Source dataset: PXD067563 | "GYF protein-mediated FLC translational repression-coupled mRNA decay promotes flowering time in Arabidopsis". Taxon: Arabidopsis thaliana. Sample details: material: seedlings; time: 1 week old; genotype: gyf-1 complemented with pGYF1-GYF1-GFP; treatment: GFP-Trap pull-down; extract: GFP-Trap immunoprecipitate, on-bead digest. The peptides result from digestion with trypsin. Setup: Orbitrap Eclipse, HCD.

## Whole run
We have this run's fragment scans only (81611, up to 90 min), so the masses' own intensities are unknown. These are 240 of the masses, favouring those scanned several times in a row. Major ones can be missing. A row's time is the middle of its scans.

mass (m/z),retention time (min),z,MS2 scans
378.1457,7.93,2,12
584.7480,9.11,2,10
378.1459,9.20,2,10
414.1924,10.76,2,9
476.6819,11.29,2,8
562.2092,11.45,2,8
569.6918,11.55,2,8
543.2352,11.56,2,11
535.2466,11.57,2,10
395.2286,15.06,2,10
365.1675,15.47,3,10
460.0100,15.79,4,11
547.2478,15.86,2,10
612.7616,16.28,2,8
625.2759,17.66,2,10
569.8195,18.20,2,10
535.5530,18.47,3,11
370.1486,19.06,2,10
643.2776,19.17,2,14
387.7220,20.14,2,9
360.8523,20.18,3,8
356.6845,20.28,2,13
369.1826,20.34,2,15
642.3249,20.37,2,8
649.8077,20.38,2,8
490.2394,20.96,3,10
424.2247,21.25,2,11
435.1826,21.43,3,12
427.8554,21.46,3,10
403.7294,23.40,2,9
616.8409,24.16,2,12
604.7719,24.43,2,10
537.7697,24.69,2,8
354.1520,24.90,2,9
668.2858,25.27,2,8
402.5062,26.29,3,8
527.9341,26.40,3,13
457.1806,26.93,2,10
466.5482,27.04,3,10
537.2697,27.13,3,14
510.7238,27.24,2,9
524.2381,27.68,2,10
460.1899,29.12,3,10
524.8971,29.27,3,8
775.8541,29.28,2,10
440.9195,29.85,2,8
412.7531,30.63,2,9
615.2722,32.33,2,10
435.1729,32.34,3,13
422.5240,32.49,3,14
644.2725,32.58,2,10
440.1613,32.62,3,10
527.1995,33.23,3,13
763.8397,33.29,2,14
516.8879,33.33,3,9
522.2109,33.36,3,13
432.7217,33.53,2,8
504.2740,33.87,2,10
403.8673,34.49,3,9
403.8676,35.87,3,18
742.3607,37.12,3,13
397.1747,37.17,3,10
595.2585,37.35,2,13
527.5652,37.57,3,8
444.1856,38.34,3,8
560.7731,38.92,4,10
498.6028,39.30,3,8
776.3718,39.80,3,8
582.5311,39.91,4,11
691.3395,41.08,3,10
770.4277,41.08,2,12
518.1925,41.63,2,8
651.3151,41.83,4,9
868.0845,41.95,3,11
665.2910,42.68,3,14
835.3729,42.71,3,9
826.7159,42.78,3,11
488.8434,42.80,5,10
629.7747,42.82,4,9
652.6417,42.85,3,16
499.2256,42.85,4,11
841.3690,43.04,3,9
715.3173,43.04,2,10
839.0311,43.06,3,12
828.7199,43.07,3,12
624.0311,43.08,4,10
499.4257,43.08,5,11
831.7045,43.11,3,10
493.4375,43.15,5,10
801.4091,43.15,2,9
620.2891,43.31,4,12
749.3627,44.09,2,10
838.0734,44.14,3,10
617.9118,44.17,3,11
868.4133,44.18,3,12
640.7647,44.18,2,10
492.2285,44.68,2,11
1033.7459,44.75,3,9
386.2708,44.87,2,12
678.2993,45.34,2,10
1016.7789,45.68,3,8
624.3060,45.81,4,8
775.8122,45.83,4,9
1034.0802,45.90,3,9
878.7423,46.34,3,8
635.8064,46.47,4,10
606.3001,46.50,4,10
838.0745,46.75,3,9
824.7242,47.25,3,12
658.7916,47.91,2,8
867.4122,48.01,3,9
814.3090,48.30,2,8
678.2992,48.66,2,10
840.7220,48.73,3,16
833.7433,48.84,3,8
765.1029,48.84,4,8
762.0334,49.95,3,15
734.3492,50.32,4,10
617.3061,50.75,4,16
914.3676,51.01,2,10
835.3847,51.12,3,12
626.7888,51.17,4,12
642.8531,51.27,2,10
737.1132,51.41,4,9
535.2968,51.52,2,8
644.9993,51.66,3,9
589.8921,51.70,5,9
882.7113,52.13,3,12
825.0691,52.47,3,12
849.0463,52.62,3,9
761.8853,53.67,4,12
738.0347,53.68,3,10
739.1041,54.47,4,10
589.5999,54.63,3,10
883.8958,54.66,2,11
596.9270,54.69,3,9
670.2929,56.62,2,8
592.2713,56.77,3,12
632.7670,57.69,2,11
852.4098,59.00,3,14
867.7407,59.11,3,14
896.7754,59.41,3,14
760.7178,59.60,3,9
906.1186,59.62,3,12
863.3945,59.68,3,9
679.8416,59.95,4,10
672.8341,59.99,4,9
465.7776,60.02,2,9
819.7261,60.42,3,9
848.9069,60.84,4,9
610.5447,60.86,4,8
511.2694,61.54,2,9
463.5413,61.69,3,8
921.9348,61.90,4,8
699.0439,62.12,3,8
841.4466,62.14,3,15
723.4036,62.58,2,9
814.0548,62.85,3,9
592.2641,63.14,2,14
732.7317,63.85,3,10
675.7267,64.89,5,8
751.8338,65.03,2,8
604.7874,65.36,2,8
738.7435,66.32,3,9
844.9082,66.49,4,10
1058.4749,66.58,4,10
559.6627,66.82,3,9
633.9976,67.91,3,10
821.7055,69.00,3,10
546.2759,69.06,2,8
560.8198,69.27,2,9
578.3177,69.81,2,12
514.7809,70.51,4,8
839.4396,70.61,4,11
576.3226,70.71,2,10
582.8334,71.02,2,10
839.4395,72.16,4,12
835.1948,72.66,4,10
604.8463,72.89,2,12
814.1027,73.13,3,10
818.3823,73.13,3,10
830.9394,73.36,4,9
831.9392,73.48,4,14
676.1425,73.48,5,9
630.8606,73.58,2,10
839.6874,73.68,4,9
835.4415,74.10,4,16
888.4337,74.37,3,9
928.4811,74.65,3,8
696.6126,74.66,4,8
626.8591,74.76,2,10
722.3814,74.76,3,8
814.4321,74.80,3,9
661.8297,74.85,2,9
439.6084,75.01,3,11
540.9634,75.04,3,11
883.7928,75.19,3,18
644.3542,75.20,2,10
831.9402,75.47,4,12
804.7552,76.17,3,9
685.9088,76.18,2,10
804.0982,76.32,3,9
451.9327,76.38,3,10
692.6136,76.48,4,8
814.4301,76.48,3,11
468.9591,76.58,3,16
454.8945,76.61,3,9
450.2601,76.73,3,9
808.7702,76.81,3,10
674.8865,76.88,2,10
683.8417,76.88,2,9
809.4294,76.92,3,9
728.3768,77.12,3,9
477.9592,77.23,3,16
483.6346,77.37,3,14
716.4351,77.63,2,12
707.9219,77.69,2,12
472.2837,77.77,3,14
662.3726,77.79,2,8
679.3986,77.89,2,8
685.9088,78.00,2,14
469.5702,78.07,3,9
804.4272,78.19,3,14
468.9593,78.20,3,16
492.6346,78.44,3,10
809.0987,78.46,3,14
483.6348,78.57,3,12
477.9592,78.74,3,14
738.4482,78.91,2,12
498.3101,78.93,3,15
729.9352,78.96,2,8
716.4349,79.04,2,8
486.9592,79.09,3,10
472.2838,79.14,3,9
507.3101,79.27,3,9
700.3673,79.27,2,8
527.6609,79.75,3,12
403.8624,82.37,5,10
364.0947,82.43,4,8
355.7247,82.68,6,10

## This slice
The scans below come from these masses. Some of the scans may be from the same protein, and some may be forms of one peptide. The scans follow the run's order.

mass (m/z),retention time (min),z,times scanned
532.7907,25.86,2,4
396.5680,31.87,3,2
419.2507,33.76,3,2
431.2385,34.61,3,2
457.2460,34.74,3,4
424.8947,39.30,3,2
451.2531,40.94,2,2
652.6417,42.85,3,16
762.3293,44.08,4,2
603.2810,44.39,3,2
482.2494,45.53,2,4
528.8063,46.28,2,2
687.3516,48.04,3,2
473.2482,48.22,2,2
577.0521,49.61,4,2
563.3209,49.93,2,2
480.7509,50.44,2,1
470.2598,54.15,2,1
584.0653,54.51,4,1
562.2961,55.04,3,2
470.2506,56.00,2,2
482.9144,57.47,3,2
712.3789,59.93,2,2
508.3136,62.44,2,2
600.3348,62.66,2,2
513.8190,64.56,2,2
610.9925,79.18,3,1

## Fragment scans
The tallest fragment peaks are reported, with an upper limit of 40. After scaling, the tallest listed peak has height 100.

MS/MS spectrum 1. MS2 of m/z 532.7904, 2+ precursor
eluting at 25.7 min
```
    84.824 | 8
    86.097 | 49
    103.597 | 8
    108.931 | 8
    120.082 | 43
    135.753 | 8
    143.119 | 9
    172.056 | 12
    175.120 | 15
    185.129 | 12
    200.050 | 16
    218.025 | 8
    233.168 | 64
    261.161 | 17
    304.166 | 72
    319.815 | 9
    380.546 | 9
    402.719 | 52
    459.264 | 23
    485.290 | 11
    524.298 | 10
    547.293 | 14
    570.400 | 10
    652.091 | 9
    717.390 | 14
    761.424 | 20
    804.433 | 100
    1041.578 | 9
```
Labelled peaks:
175.120: y(1) +R
304.166: y(2) +E
547.293: y(4) +KD
717.390: y(6) +GL
804.433: y(7) +S
402.719: y(7)++
459.264: y(8)++ +L
261.161: b(2) +FL
761.424: b(7)
233.168: a(2)
86.097: immonium L/I
120.082: immonium F
Proposed peptide: FLSGLKDER (confidence 0.99)

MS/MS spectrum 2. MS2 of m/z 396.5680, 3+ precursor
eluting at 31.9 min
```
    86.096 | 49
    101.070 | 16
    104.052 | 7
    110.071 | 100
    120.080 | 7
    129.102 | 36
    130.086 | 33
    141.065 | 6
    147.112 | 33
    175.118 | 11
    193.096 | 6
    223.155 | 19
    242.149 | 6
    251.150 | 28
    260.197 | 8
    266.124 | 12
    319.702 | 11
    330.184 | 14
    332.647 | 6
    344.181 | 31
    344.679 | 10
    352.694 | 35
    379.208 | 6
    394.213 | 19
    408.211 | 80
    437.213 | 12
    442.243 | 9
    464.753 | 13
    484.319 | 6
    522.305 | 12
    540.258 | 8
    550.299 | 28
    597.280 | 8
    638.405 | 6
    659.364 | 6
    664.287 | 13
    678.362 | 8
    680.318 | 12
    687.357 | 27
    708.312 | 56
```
Labelled peaks:
147.112: y(1) +K
260.197: y(2) +L
319.702: y(5)++ +HQL
251.150: b(2) +HL
437.213: b(4) +EG
550.299: b(5) +L
687.357: b(6) +H
344.181: b(6)++
408.211: b(7)++ +Q
464.753: b(8)++ +L
129.102: y(1)-H2O
130.086: y(1)-NH3
223.155: a(2)
522.305: a(5)
659.364: a(6)
242.149: internal QL
266.124: internal HQ
379.208: internal LHQ
86.096: immonium L/I
101.070: immonium Q
110.071: immonium H
Proposed peptide: HLEGLHQLLK (confidence 0.99)

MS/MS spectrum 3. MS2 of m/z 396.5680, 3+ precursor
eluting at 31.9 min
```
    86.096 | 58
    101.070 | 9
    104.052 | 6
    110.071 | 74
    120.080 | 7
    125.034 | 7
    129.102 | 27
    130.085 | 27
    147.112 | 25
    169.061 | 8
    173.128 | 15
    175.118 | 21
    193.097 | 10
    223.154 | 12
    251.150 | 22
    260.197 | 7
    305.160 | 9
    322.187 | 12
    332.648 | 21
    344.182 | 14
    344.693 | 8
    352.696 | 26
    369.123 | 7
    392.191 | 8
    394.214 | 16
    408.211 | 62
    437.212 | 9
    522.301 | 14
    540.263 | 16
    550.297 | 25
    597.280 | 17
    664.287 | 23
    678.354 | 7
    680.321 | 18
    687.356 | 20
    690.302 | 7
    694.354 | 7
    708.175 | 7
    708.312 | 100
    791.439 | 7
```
Same precursor as scan 2 and at about the same time. Shared peaks include that scan's b(2), b(4), b(5), b(6), b(6)++, b(7)++, y(1) and y(2).
Labelled peaks:
147.112: y(1) +K
260.197: y(2) +L
251.150: b(2) +HL
437.212: b(4) +EG
550.297: b(5) +L
687.356: b(6) +H
344.182: b(6)++
408.211: b(7)++ +Q
129.102: y(1)-H2O
130.085: y(1)-NH3
223.154: a(2)
522.301: a(5)
86.096: immonium L/I
101.070: immonium Q
110.071: immonium H
Proposed peptide: HLEGLHQLLK (confidence 0.99)

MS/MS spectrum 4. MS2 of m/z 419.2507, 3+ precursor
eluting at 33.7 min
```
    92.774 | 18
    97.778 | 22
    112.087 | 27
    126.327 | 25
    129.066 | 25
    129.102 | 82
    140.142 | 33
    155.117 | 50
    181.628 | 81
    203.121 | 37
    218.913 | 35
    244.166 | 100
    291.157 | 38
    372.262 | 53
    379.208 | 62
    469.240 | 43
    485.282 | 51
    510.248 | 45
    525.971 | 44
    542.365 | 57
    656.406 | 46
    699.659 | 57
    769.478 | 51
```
Labelled peaks:
244.166: y(2) +PK
372.262: y(3) +K
542.365: y(5) +AV
656.406: y(6) +N
769.478: y(7) +L
129.066: b(2) +AG
129.102: y(1)-H2O
469.240: b(6)-H2O
Proposed peptide: AGTSGLLNAVKPK (confidence 0.99)

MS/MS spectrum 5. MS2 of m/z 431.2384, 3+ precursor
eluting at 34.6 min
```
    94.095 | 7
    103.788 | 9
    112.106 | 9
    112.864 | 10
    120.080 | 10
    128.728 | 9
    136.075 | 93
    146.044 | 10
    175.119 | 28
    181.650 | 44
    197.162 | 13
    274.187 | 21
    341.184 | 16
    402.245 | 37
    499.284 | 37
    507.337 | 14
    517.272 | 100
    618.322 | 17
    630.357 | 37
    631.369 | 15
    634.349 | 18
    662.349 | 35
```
Labelled peaks:
175.119: y(1) +R
274.187: y(2) +V
402.245: y(3) +Q
517.272: y(4) +D
630.357: y(5) +L
499.284: b(4)
662.349: b(5) +Y
136.075: immonium Y
Proposed peptide: KLQEYLDQVR (confidence 0.99)

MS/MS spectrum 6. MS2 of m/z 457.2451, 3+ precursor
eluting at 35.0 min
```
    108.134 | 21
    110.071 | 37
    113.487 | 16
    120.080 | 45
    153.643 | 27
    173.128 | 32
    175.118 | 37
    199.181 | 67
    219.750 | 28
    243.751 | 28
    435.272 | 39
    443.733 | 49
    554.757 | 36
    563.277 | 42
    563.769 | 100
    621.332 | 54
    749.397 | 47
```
Labelled peaks:
175.118: y(1) +R
435.272: y(3) +FL
443.733: y(7)++
621.332: b(5)
749.397: b(6) +Q
563.277: y(9)-H2O++
563.769: y(9)-NH3++
199.181: a(2)
110.071: immonium H
120.080: immonium F
Proposed peptide: LIQEHQADFLR (confidence 0.99)

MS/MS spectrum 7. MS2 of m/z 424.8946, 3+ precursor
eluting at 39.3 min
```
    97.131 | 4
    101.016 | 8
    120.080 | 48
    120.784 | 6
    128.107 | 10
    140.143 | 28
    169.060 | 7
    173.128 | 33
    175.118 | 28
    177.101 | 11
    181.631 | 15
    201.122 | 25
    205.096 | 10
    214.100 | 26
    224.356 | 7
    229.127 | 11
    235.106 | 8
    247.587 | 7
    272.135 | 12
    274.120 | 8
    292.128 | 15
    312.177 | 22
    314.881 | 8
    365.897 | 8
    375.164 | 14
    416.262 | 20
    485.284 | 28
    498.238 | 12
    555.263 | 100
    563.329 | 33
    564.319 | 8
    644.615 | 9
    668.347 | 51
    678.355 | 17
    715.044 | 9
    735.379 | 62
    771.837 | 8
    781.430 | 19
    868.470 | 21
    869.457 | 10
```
Labelled peaks:
175.118: y(1) +R
312.177: y(2) +H
498.238: y(4) +GE
555.263: y(5) +G
668.347: y(6) +I
781.430: y(7) +I
868.470: y(8) +S
201.122: b(2) +VT
173.128: a(2)
177.101: internal GF-CO
205.096: internal GF
235.106: internal FS
274.120: internal GFS-H2O
292.128: internal GFS
120.080: immonium F
Proposed peptide: VTGFSIIGGEHR (confidence 0.99)

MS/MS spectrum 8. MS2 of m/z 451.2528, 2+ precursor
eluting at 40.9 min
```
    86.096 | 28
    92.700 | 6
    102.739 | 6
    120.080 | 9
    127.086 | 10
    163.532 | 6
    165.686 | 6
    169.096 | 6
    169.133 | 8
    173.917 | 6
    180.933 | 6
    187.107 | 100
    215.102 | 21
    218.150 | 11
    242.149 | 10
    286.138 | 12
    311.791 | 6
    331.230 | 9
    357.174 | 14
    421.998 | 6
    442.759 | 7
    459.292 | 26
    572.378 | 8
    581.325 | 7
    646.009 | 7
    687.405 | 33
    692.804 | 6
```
Labelled peaks:
218.150: y(2) +AK
331.230: y(3) +L
459.292: y(5) +GA
572.378: y(6) +I
687.405: y(7) +D
215.102: b(2) +DV
187.107: a(2)
242.149: internal IGA
286.138: internal DIG
357.174: internal DIGA
86.096: immonium L/I
Proposed peptide: DVDIGALAK (confidence 0.99)

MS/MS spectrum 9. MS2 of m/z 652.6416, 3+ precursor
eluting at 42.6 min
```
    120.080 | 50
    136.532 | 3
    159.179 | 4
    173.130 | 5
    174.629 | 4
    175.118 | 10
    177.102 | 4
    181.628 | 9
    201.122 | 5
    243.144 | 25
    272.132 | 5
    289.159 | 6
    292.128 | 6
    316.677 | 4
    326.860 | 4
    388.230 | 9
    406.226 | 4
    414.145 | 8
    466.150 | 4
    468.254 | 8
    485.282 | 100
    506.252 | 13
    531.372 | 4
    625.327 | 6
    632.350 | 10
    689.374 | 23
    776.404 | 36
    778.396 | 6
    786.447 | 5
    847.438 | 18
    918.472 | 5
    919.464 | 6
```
Labelled peaks: nothing assigned
Proposed peptide: unassigned

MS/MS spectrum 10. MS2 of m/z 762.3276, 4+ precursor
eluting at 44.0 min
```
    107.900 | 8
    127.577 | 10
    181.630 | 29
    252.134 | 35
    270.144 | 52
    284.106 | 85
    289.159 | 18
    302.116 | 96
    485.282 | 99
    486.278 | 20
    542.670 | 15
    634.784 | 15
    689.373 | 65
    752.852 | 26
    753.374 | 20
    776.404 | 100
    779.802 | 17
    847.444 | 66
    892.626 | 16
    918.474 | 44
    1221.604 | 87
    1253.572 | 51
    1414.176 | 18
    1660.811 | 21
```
Labelled peaks: nothing assigned
Proposed peptide: unassigned

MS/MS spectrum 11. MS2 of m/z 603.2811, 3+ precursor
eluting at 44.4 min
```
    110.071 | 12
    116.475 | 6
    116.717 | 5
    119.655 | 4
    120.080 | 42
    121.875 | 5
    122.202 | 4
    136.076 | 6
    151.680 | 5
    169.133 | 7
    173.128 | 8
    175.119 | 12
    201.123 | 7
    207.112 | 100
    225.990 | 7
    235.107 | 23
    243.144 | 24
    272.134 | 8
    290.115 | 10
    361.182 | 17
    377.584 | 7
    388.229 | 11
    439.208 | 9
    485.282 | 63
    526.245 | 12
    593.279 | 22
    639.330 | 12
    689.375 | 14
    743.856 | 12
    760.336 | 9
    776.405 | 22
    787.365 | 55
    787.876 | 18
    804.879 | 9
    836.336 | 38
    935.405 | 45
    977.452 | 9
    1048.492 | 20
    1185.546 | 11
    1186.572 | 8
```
Labelled peaks:
175.119: y(1) +R
361.182: y(3) +GE
836.336: y(8)
935.405: y(9) +V
1048.492: y(10) +I
1185.546: y(11) +H
593.279: y(11)++
743.856: y(14)++ +MAV
787.365: y(15)++ +S
235.107: b(2) +SF
760.336: b(7)
207.112: a(2)
290.115: internal SMA
439.208: internal MAVH
110.071: immonium H
120.080: immonium F
Proposed peptide: SFSMAVHIVSGSEDGER (confidence 0.99)

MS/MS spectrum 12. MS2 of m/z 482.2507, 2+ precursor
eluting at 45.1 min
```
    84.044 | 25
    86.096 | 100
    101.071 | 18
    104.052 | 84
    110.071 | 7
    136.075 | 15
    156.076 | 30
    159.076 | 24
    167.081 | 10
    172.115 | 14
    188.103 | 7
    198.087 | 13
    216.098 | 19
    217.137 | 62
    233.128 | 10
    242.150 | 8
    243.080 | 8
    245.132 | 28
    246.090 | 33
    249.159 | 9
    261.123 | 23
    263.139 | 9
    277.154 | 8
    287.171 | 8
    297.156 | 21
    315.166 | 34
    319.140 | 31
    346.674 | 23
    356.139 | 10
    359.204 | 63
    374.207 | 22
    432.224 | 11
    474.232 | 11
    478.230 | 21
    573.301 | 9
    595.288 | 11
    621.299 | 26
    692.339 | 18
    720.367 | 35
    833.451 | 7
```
Labelled peaks: nothing assigned
Proposed peptide: none found
Seems to contain ions of: MLVFDPSR (2+, m/z 482.75): b(2) 245.132, y(3) 359.204, y(4) 474.232, y(5) 621.299, y(6) 720.367, y(7) 833.451

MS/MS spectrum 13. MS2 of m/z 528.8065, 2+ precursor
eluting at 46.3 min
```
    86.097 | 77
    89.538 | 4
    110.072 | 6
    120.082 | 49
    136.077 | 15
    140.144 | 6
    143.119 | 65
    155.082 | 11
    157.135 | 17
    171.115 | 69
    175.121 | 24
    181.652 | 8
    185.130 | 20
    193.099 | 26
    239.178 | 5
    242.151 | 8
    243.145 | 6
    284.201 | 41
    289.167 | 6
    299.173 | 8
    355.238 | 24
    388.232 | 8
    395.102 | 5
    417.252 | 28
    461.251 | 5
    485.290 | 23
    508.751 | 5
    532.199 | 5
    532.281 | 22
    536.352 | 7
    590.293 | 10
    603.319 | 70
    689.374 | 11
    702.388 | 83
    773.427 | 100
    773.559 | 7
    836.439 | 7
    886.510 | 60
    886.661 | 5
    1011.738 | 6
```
Labelled peaks:
175.121: y(1) +R
417.252: y(3) +LE
532.281: y(4) +D
603.319: y(5) +A
702.388: y(6) +V
773.427: y(7) +A
886.510: y(8) +L
171.115: b(2) +AV
284.201: b(3) +L
355.238: b(4) +A
143.119: a(2)
157.135: internal LA-CO
185.130: internal LA
242.151: internal AVA
86.097: immonium L/I
Proposed peptide: AVLAVADLER (confidence 0.99)

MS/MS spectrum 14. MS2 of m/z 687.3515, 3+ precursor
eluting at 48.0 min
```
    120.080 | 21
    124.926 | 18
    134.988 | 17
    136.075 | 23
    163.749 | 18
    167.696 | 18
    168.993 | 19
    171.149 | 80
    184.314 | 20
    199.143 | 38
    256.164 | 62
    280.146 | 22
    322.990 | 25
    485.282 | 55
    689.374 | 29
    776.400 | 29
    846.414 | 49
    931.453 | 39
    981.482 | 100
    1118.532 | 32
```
Labelled peaks:
981.482: y(9)
1118.532: y(10) +H
846.414: y(17)++
931.453: y(19)++ +GI
199.143: b(2) +VV
256.164: b(3) +G
171.149: a(2)
136.075: immonium Y
Proposed peptide: VVGIGGTAGMVHPSTGYMVAR (confidence 0.90)

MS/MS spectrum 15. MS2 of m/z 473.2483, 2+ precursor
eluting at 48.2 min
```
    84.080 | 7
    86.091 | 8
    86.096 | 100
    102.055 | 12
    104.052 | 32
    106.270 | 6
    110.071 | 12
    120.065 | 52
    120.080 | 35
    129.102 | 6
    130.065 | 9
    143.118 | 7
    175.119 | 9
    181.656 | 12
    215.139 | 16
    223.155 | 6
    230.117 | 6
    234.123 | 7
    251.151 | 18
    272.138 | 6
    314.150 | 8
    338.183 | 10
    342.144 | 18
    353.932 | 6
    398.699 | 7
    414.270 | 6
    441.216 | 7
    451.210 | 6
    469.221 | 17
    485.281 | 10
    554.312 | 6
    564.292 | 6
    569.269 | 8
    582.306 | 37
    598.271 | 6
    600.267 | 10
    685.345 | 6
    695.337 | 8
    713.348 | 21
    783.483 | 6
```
Labelled peaks:
120.065: y(1) +T
695.337: y(6)
251.151: b(2) +LH
338.183: b(3) +S
469.221: b(4) +M
582.306: b(5) +I
713.348: b(6) +M
102.055: y(1)-H2O
215.139: y(2)-H2O
451.210: b(4)-H2O
564.292: b(5)-H2O
223.155: a(2)
554.312: a(5)
86.096: immonium L/I
104.052: immonium M
110.071: immonium H
Proposed peptide: LHSMIMLT (confidence 0.99)

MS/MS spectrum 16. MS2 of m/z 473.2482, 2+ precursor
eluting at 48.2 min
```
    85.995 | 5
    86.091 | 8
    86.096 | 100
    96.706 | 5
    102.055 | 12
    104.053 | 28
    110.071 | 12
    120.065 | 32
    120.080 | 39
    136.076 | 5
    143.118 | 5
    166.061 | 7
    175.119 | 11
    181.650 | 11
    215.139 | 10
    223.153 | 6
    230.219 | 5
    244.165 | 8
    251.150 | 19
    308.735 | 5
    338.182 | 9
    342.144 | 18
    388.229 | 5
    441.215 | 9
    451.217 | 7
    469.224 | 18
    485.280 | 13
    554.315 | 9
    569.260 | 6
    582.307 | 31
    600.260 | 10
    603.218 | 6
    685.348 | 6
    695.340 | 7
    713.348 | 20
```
Same precursor as scan 15 and at about the same time. Shared peaks include that scan's b(2), b(3), b(4), b(5), b(6), y(1) and y(6).
Labelled peaks:
120.065: y(1) +T
695.340: y(6)
251.150: b(2) +LH
338.182: b(3) +S
469.224: b(4) +M
582.307: b(5) +I
713.348: b(6) +M
102.055: y(1)-H2O
215.139: y(2)-H2O
451.217: b(4)-H2O
223.153: a(2)
554.315: a(5)
685.348: a(6)
86.096: immonium L/I
104.053: immonium M
110.071: immonium H
Proposed peptide: LHSMIMLT (confidence 0.99)

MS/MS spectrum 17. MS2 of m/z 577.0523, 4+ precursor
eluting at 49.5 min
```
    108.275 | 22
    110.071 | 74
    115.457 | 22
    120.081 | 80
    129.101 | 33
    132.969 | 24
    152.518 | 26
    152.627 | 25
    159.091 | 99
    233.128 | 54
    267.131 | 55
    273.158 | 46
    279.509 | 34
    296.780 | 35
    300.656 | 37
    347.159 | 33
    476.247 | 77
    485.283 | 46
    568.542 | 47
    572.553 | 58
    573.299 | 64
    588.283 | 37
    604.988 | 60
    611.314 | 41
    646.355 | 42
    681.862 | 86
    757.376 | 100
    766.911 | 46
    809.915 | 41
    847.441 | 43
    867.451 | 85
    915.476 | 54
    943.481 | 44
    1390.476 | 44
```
Labelled peaks:
267.131: y(2) +TF
588.283: y(5) +PSH
646.355: y(11)++
681.862: y(12)++ +A
915.476: y(16)++
476.247: b(4)
573.299: b(5) +P
757.376: b(7) +PS
943.481: b(8) +W
809.915: y(14)-NH3++
572.553: prec-H2O++++
110.071: immonium H
120.081: immonium F
159.091: immonium W
Proposed peptide: KPYSPPSWASHLRPLPSHTF (confidence 0.90)

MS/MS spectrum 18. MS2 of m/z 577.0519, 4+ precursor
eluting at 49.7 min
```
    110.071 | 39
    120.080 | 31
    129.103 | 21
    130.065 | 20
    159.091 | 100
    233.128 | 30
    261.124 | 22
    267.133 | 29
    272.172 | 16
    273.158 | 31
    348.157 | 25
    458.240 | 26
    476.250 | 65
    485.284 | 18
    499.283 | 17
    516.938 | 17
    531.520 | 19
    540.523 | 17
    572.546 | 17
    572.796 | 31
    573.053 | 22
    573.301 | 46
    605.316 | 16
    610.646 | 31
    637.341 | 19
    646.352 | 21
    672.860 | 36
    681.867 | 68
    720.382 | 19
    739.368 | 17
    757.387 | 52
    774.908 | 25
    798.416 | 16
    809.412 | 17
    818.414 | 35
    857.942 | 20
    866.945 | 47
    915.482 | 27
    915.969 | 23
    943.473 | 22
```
Same precursor as scan 17 and at about the same time. Recurring here: scan 17's b(4), b(5), b(7), b(8), y(2), y(11)++, y(12)++ and y(16)++.
Labelled peaks:
267.133: y(2) +TF
798.416: y(7)
646.352: y(11)++
681.867: y(12)++ +A
774.908: y(13)++ +W
516.938: y(13)+++
818.414: y(14)++ +S
866.945: y(15)++ +P
915.482: y(16)++ +P
610.646: y(16)+++
476.250: b(4)
573.301: b(5) +P
757.387: b(7) +PS
943.473: b(8) +W
637.341: y(11)-H2O++
672.860: y(12)-H2O++
809.412: y(14)-H2O++
857.942: y(15)-H2O++
458.240: b(4)-H2O
739.368: b(7)-H2O
572.546: prec-H2O++++
572.796: prec-NH3++++
233.128: internal PY-CO
261.124: internal PY
348.157: internal PYS
110.071: immonium H
120.080: immonium F
159.091: immonium W
Proposed peptide: KPYSPPSWASHLRPLPSHTF (confidence 0.90)

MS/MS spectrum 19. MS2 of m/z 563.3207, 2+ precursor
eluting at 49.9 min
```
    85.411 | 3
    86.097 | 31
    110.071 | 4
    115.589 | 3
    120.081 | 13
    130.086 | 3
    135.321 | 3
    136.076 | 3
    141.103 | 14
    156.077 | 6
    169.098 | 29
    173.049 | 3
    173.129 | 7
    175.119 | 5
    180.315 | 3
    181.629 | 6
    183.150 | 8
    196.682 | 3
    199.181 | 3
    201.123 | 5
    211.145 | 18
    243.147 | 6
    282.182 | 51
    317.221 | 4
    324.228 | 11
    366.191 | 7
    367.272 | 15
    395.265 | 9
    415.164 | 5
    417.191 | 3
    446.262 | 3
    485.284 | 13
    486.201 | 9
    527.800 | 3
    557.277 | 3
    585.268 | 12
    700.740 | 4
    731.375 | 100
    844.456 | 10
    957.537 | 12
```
Labelled peaks:
317.221: y(3) +AVK
446.262: y(4) +E
731.375: y(7) +PGM
366.191: y(7)++
844.456: y(8) +I
957.537: y(9) +L
527.800: y(10)++ +P
169.098: b(2) +AP
282.182: b(3) +L
395.265: b(4) +I
130.086: y(1)-NH3
141.103: a(2)
367.272: a(4)
183.150: internal PL-CO
211.145: internal PL
324.228: internal PLI
415.164: internal PGME
486.201: internal PGMEA
585.268: internal PGMEAV
86.097: immonium L/I
Proposed peptide: APLIPGMEAVK (confidence 0.99)

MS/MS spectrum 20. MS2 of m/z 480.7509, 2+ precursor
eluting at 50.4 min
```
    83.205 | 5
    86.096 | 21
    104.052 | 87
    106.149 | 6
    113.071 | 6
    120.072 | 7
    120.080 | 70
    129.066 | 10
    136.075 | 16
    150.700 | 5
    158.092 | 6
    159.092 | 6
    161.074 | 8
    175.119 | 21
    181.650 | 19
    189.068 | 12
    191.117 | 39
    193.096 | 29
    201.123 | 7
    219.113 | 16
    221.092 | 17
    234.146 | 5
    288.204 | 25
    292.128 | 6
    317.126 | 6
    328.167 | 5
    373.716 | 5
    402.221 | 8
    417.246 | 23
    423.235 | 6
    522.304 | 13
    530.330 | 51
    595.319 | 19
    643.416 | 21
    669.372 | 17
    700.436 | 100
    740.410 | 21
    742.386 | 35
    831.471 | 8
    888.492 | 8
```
Labelled peaks:
175.119: y(1) +R
423.235: y(3) +TF
522.304: y(4) +V
669.372: y(5) +F
740.410: y(6) +A
221.092: b(2) +GY
292.128: b(3) +A
158.092: y(1)-NH3
193.096: a(2)
120.080: immonium F
136.075: immonium Y
Proposed peptide: GYAFVTFR (confidence 0.99)
Probably mixed in: AGMGLIELR (2+, m/z 480.27): b(2) 129.066, y(2) 288.204, b(4) 317.126, y(3) 417.246, y(4) 530.330, y(5) 643.416, y(6) 700.436, y(7) 831.471, y(8) 888.492

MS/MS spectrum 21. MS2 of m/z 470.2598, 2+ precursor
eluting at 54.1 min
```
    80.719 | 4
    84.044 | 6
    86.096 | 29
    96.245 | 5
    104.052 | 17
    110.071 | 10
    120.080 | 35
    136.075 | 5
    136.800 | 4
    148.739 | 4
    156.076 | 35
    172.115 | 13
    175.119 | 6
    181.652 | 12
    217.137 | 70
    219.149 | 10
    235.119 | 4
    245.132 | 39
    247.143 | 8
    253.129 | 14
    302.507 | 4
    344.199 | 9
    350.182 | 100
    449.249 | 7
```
Labelled peaks:
156.076: y(1) +H
253.129: y(2) +P
350.182: y(3) +P
449.249: y(4) +V
245.132: b(2) +ML
344.199: b(3) +V
235.119: y(2)-H2O
217.137: a(2)
219.149: internal VF-CO
247.143: internal VF
86.096: immonium L/I
104.052: immonium M
110.071: immonium H
120.080: immonium F
Proposed peptide: MLVFVPPH (confidence 0.99)

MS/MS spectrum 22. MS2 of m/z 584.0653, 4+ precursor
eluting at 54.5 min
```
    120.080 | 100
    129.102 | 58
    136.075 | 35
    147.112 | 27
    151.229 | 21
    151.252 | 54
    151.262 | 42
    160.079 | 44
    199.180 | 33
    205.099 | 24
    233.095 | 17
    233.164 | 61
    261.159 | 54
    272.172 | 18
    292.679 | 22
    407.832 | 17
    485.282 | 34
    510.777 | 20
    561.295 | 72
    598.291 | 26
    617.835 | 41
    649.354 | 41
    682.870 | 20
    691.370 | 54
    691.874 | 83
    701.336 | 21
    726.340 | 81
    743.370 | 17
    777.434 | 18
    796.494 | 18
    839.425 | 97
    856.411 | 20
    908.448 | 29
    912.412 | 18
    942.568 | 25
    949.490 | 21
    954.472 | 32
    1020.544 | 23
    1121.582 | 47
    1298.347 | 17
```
Labelled peaks:
147.112: y(1) +K
649.354: y(5)
949.490: y(8) +GDK
1020.544: y(9) +A
1121.582: y(10) +T
561.295: y(10)++
617.835: y(11)++ +L
691.370: y(12)++ +F
726.340: b(7)
839.425: b(8) +L
129.102: y(1)-H2O
233.164: internal IF-CO
261.159: internal IF
120.080: immonium F
136.075: immonium Y
691.874: y(12)++ isotope
Proposed peptide: KPAEDGQLIFLTAGDKPLYEK (confidence 0.99)

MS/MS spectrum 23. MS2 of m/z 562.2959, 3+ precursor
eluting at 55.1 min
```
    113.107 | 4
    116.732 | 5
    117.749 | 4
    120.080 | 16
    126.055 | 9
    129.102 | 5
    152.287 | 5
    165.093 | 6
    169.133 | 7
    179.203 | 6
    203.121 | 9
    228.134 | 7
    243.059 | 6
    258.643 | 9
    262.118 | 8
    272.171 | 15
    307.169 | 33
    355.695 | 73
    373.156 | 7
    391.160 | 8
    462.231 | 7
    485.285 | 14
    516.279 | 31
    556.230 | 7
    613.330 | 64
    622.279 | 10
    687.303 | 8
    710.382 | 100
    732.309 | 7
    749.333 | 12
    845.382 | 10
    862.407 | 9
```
Labelled peaks:
516.279: y(5)
258.643: y(5)++
613.330: y(6) +P
307.169: y(6)++
710.382: y(7) +P
355.695: y(7)++
749.333: b(6)
862.407: b(7) +L
129.102: y(1)-H2O
732.309: b(6)-NH3
845.382: b(7)-NH3
203.121: a(2)
228.134: internal VQ
262.118: internal NF
391.160: internal NFE
120.080: immonium F
Proposed peptide: MVQNFELLPPPGQSK (confidence 0.90)

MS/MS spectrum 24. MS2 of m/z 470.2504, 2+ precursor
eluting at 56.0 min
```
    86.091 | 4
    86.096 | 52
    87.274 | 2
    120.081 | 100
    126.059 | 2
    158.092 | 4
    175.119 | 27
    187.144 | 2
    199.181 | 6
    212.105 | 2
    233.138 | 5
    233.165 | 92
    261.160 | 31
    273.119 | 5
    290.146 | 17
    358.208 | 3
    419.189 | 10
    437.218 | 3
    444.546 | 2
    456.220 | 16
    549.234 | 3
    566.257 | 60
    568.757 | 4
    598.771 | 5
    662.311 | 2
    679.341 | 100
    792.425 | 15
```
Labelled peaks:
175.119: y(1) +R
290.146: y(2) +D
419.189: y(3) +E
566.257: y(4) +F
679.341: y(5) +I
792.425: y(6) +L
261.160: b(2) +FL
158.092: y(1)-NH3
273.119: y(2)-NH3
549.234: y(4)-NH3
662.311: y(5)-NH3
233.165: a(2)
86.096: immonium L/I
120.081: immonium F
Proposed peptide: FLIFEDR (confidence 0.99)

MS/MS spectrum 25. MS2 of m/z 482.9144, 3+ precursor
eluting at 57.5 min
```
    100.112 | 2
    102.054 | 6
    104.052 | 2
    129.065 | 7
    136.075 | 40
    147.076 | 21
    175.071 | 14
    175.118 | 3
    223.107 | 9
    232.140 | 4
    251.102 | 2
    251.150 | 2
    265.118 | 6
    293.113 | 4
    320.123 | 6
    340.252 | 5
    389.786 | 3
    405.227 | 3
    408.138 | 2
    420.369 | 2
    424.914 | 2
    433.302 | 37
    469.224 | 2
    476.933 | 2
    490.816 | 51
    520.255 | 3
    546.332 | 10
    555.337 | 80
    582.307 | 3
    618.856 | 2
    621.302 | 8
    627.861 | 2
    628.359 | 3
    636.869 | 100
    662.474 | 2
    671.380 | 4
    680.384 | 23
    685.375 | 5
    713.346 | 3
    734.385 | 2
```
Relative to scan 15, the neutral mass is about 501.24 Da heavier. Recurring here: that scan's b(2), b(4), b(5) and b(6). Moved by the same mass: that scan's y(1) to 621.302 (y(5) here).
Labelled peaks:
175.118: y(1) +R
405.227: y(3) +MV
520.255: y(4) +D
621.302: y(5) +T
734.385: y(6) +L
251.150: b(2) +LH
469.224: b(4) +SM
582.307: b(5) +I
713.346: b(6) +M
104.052: immonium M
Proposed peptide: LHSMIMLTDMVR (confidence 0.90)

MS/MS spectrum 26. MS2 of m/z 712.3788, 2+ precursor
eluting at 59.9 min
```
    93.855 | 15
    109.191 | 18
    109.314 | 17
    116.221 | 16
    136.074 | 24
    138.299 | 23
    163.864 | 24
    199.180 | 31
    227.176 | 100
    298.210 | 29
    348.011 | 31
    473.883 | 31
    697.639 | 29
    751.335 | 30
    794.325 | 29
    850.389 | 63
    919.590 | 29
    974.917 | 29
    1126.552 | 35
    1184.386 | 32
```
Labelled peaks:
751.335: y(6)
850.389: y(7) +V
1126.552: y(9) +YL
227.176: b(2) +LL
298.210: b(3) +A
199.180: a(2)
136.074: immonium Y
Proposed peptide: LLAYLVETEMNK (confidence 0.90)

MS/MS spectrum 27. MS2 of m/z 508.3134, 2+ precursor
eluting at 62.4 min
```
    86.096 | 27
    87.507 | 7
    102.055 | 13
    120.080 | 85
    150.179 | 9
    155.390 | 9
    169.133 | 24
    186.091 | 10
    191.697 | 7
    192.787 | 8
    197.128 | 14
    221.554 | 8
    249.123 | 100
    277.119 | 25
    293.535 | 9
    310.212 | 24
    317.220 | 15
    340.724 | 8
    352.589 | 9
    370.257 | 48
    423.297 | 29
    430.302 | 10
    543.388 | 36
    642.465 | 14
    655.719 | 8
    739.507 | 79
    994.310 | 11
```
Labelled peaks:
317.220: y(3) +LGK
430.302: y(4) +L
543.388: y(5) +L
739.507: y(7) +PV
370.257: y(7)++
277.119: b(2) +FE
249.123: a(2)
169.133: internal PV-CO
197.128: internal PV
310.212: internal PVL
423.297: internal PVLL
86.096: immonium L/I
102.055: immonium E
120.080: immonium F
Proposed peptide: FEPVLLLGK (confidence 0.99)

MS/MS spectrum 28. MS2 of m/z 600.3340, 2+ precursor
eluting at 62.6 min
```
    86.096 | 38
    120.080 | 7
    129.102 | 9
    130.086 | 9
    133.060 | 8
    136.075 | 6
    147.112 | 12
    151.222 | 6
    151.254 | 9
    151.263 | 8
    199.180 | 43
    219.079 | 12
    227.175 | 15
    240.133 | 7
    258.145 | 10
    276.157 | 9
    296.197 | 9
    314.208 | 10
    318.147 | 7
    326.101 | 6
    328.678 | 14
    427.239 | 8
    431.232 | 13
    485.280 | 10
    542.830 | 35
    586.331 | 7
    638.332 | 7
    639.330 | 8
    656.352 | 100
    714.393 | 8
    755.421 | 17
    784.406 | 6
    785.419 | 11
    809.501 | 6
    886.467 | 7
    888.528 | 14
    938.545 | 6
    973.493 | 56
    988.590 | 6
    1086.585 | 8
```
Labelled peaks:
656.352: y(5)
328.678: y(5)++
755.421: y(6) +V
886.467: y(7) +M
973.493: y(8) +S
1086.585: y(9) +L
227.175: b(2) +IL
314.208: b(3) +S
638.332: y(5)-H2O
639.330: y(5)-NH3
296.197: b(3)-H2O
427.239: b(4)-H2O
199.180: a(2)
219.079: internal SM
318.147: internal SMV
431.232: internal LSMV
86.096: immonium L/I
Proposed peptide: ILSMVPPWTR (confidence 0.99)

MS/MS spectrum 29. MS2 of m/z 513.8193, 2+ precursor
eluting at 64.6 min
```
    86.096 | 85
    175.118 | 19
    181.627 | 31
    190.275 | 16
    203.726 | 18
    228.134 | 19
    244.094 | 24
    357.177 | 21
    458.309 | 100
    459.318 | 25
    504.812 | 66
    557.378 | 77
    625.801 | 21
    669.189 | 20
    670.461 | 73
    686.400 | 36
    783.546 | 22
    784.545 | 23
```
Labelled peaks:
175.118: y(1) +R
458.309: y(4) +GLL
557.378: y(5) +V
670.461: y(6) +L
783.546: y(7) +I
244.094: b(2) +QD
357.177: b(3) +I
504.812: prec-H2O++
86.096: immonium L/I
Proposed peptide: QDILVGLLR (confidence 0.99)

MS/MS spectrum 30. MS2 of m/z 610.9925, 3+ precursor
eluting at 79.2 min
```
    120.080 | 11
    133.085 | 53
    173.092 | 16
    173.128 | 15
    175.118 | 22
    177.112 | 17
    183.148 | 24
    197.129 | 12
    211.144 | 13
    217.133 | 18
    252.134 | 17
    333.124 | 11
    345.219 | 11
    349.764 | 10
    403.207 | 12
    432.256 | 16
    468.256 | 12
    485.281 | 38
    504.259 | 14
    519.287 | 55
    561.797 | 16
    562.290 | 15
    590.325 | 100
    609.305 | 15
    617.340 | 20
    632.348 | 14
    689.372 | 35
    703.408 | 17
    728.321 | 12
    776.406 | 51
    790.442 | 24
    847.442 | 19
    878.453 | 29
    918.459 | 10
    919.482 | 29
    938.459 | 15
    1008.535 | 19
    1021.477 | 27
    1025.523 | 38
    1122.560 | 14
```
Labelled peaks:
175.118: y(1) +R
345.219: y(3) +AV
432.256: y(4) +S
519.287: y(5) +S
590.325: y(6) +A
703.408: y(7) +L
790.442: y(8) +S
919.482: y(9) +E
173.092: b(2) +AT
252.134: b(3)-H2O
Proposed peptide: ATPLPMSTLESLASSAVR (confidence 0.99)

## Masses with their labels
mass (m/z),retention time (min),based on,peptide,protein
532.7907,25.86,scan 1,FLSGLKDER,PGD2
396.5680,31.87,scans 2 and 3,HLEGLHQLLK,AK2
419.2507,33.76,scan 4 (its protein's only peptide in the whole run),AGTSGLLNAVKPK,UCRY (rests on one peptide)
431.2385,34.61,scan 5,KLQEYLDQVR,PFP-ALPHA1 (or a close relative)
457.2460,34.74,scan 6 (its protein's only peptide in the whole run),LIQEHQADFLR,RAD23D (rests on one peptide)
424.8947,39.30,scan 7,VTGFSIIGGEHR,PYR1
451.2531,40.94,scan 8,DVDIGALAK,CDC48A
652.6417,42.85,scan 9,no label,-
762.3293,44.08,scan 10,no label,-
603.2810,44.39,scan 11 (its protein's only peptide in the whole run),SFSMAVHIVSGSEDGER,ATG4B (rests on one peptide)
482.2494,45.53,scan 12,no label,-
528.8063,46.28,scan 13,AVLAVADLER,CCT5
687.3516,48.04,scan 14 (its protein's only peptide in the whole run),VVGIGGTAGMVHPSTGYMVAR,LCY1 (rests on one peptide)
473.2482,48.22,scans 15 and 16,LHSMIMLT,PYRE-F
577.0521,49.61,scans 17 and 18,KPYSPPSWASHLRPLPSHTF,DCD
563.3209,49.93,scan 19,APLIPGMEAVK,HSK
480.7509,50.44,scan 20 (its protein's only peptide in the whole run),GYAFVTFR,RRM domain-containing protein (A0A5S9XK88) (rests on one peptide)
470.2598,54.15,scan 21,MLVFVPPH,UPP
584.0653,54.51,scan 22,KPAEDGQLIFLTAGDKPLYEK,GLYR2
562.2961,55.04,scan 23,MVQNFELLPPPGQSK,CYP73A5
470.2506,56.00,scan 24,FLIFEDR,PYRE-F
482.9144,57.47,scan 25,LHSMIMLTDMVR,PYRE-F
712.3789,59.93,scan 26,LLAYLVETEMNK,PFP-ALPHA1 (or a close relative)
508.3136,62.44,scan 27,FEPVLLLGK,RPS16C (or a close relative)
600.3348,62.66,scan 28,ILSMVPPWTR,HAG3
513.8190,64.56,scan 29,QDILVGLLR,HAG3
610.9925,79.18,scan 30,ATPLPMSTLESLASSAVR,Pyruvate kinase (Q0WN17)

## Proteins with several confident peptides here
- Scans 5 and 26: 2 peptides of Pyrophosphate--fructose 6-phosphate 1-phosphotransferase subunit alpha 1 (PFP-ALPHA1, Q9SYP2). These scans cover residues 398-409 and 570-579 of its 614 residues. Each could also come from a close relative.
- Scans 15, 16, 24 and 25: 3 peptides of Uridine 5'-monophosphate synthase (PYRE-F, Q42586). These scans cover residues 165-176 and 298-304 of its 476 residues.
- Scans 28 and 29: 2 peptides of Elongator complex protein 3 (HAG3, Q93ZR1). These scans cover residues 370-379 and 462-470 of its 565 residues.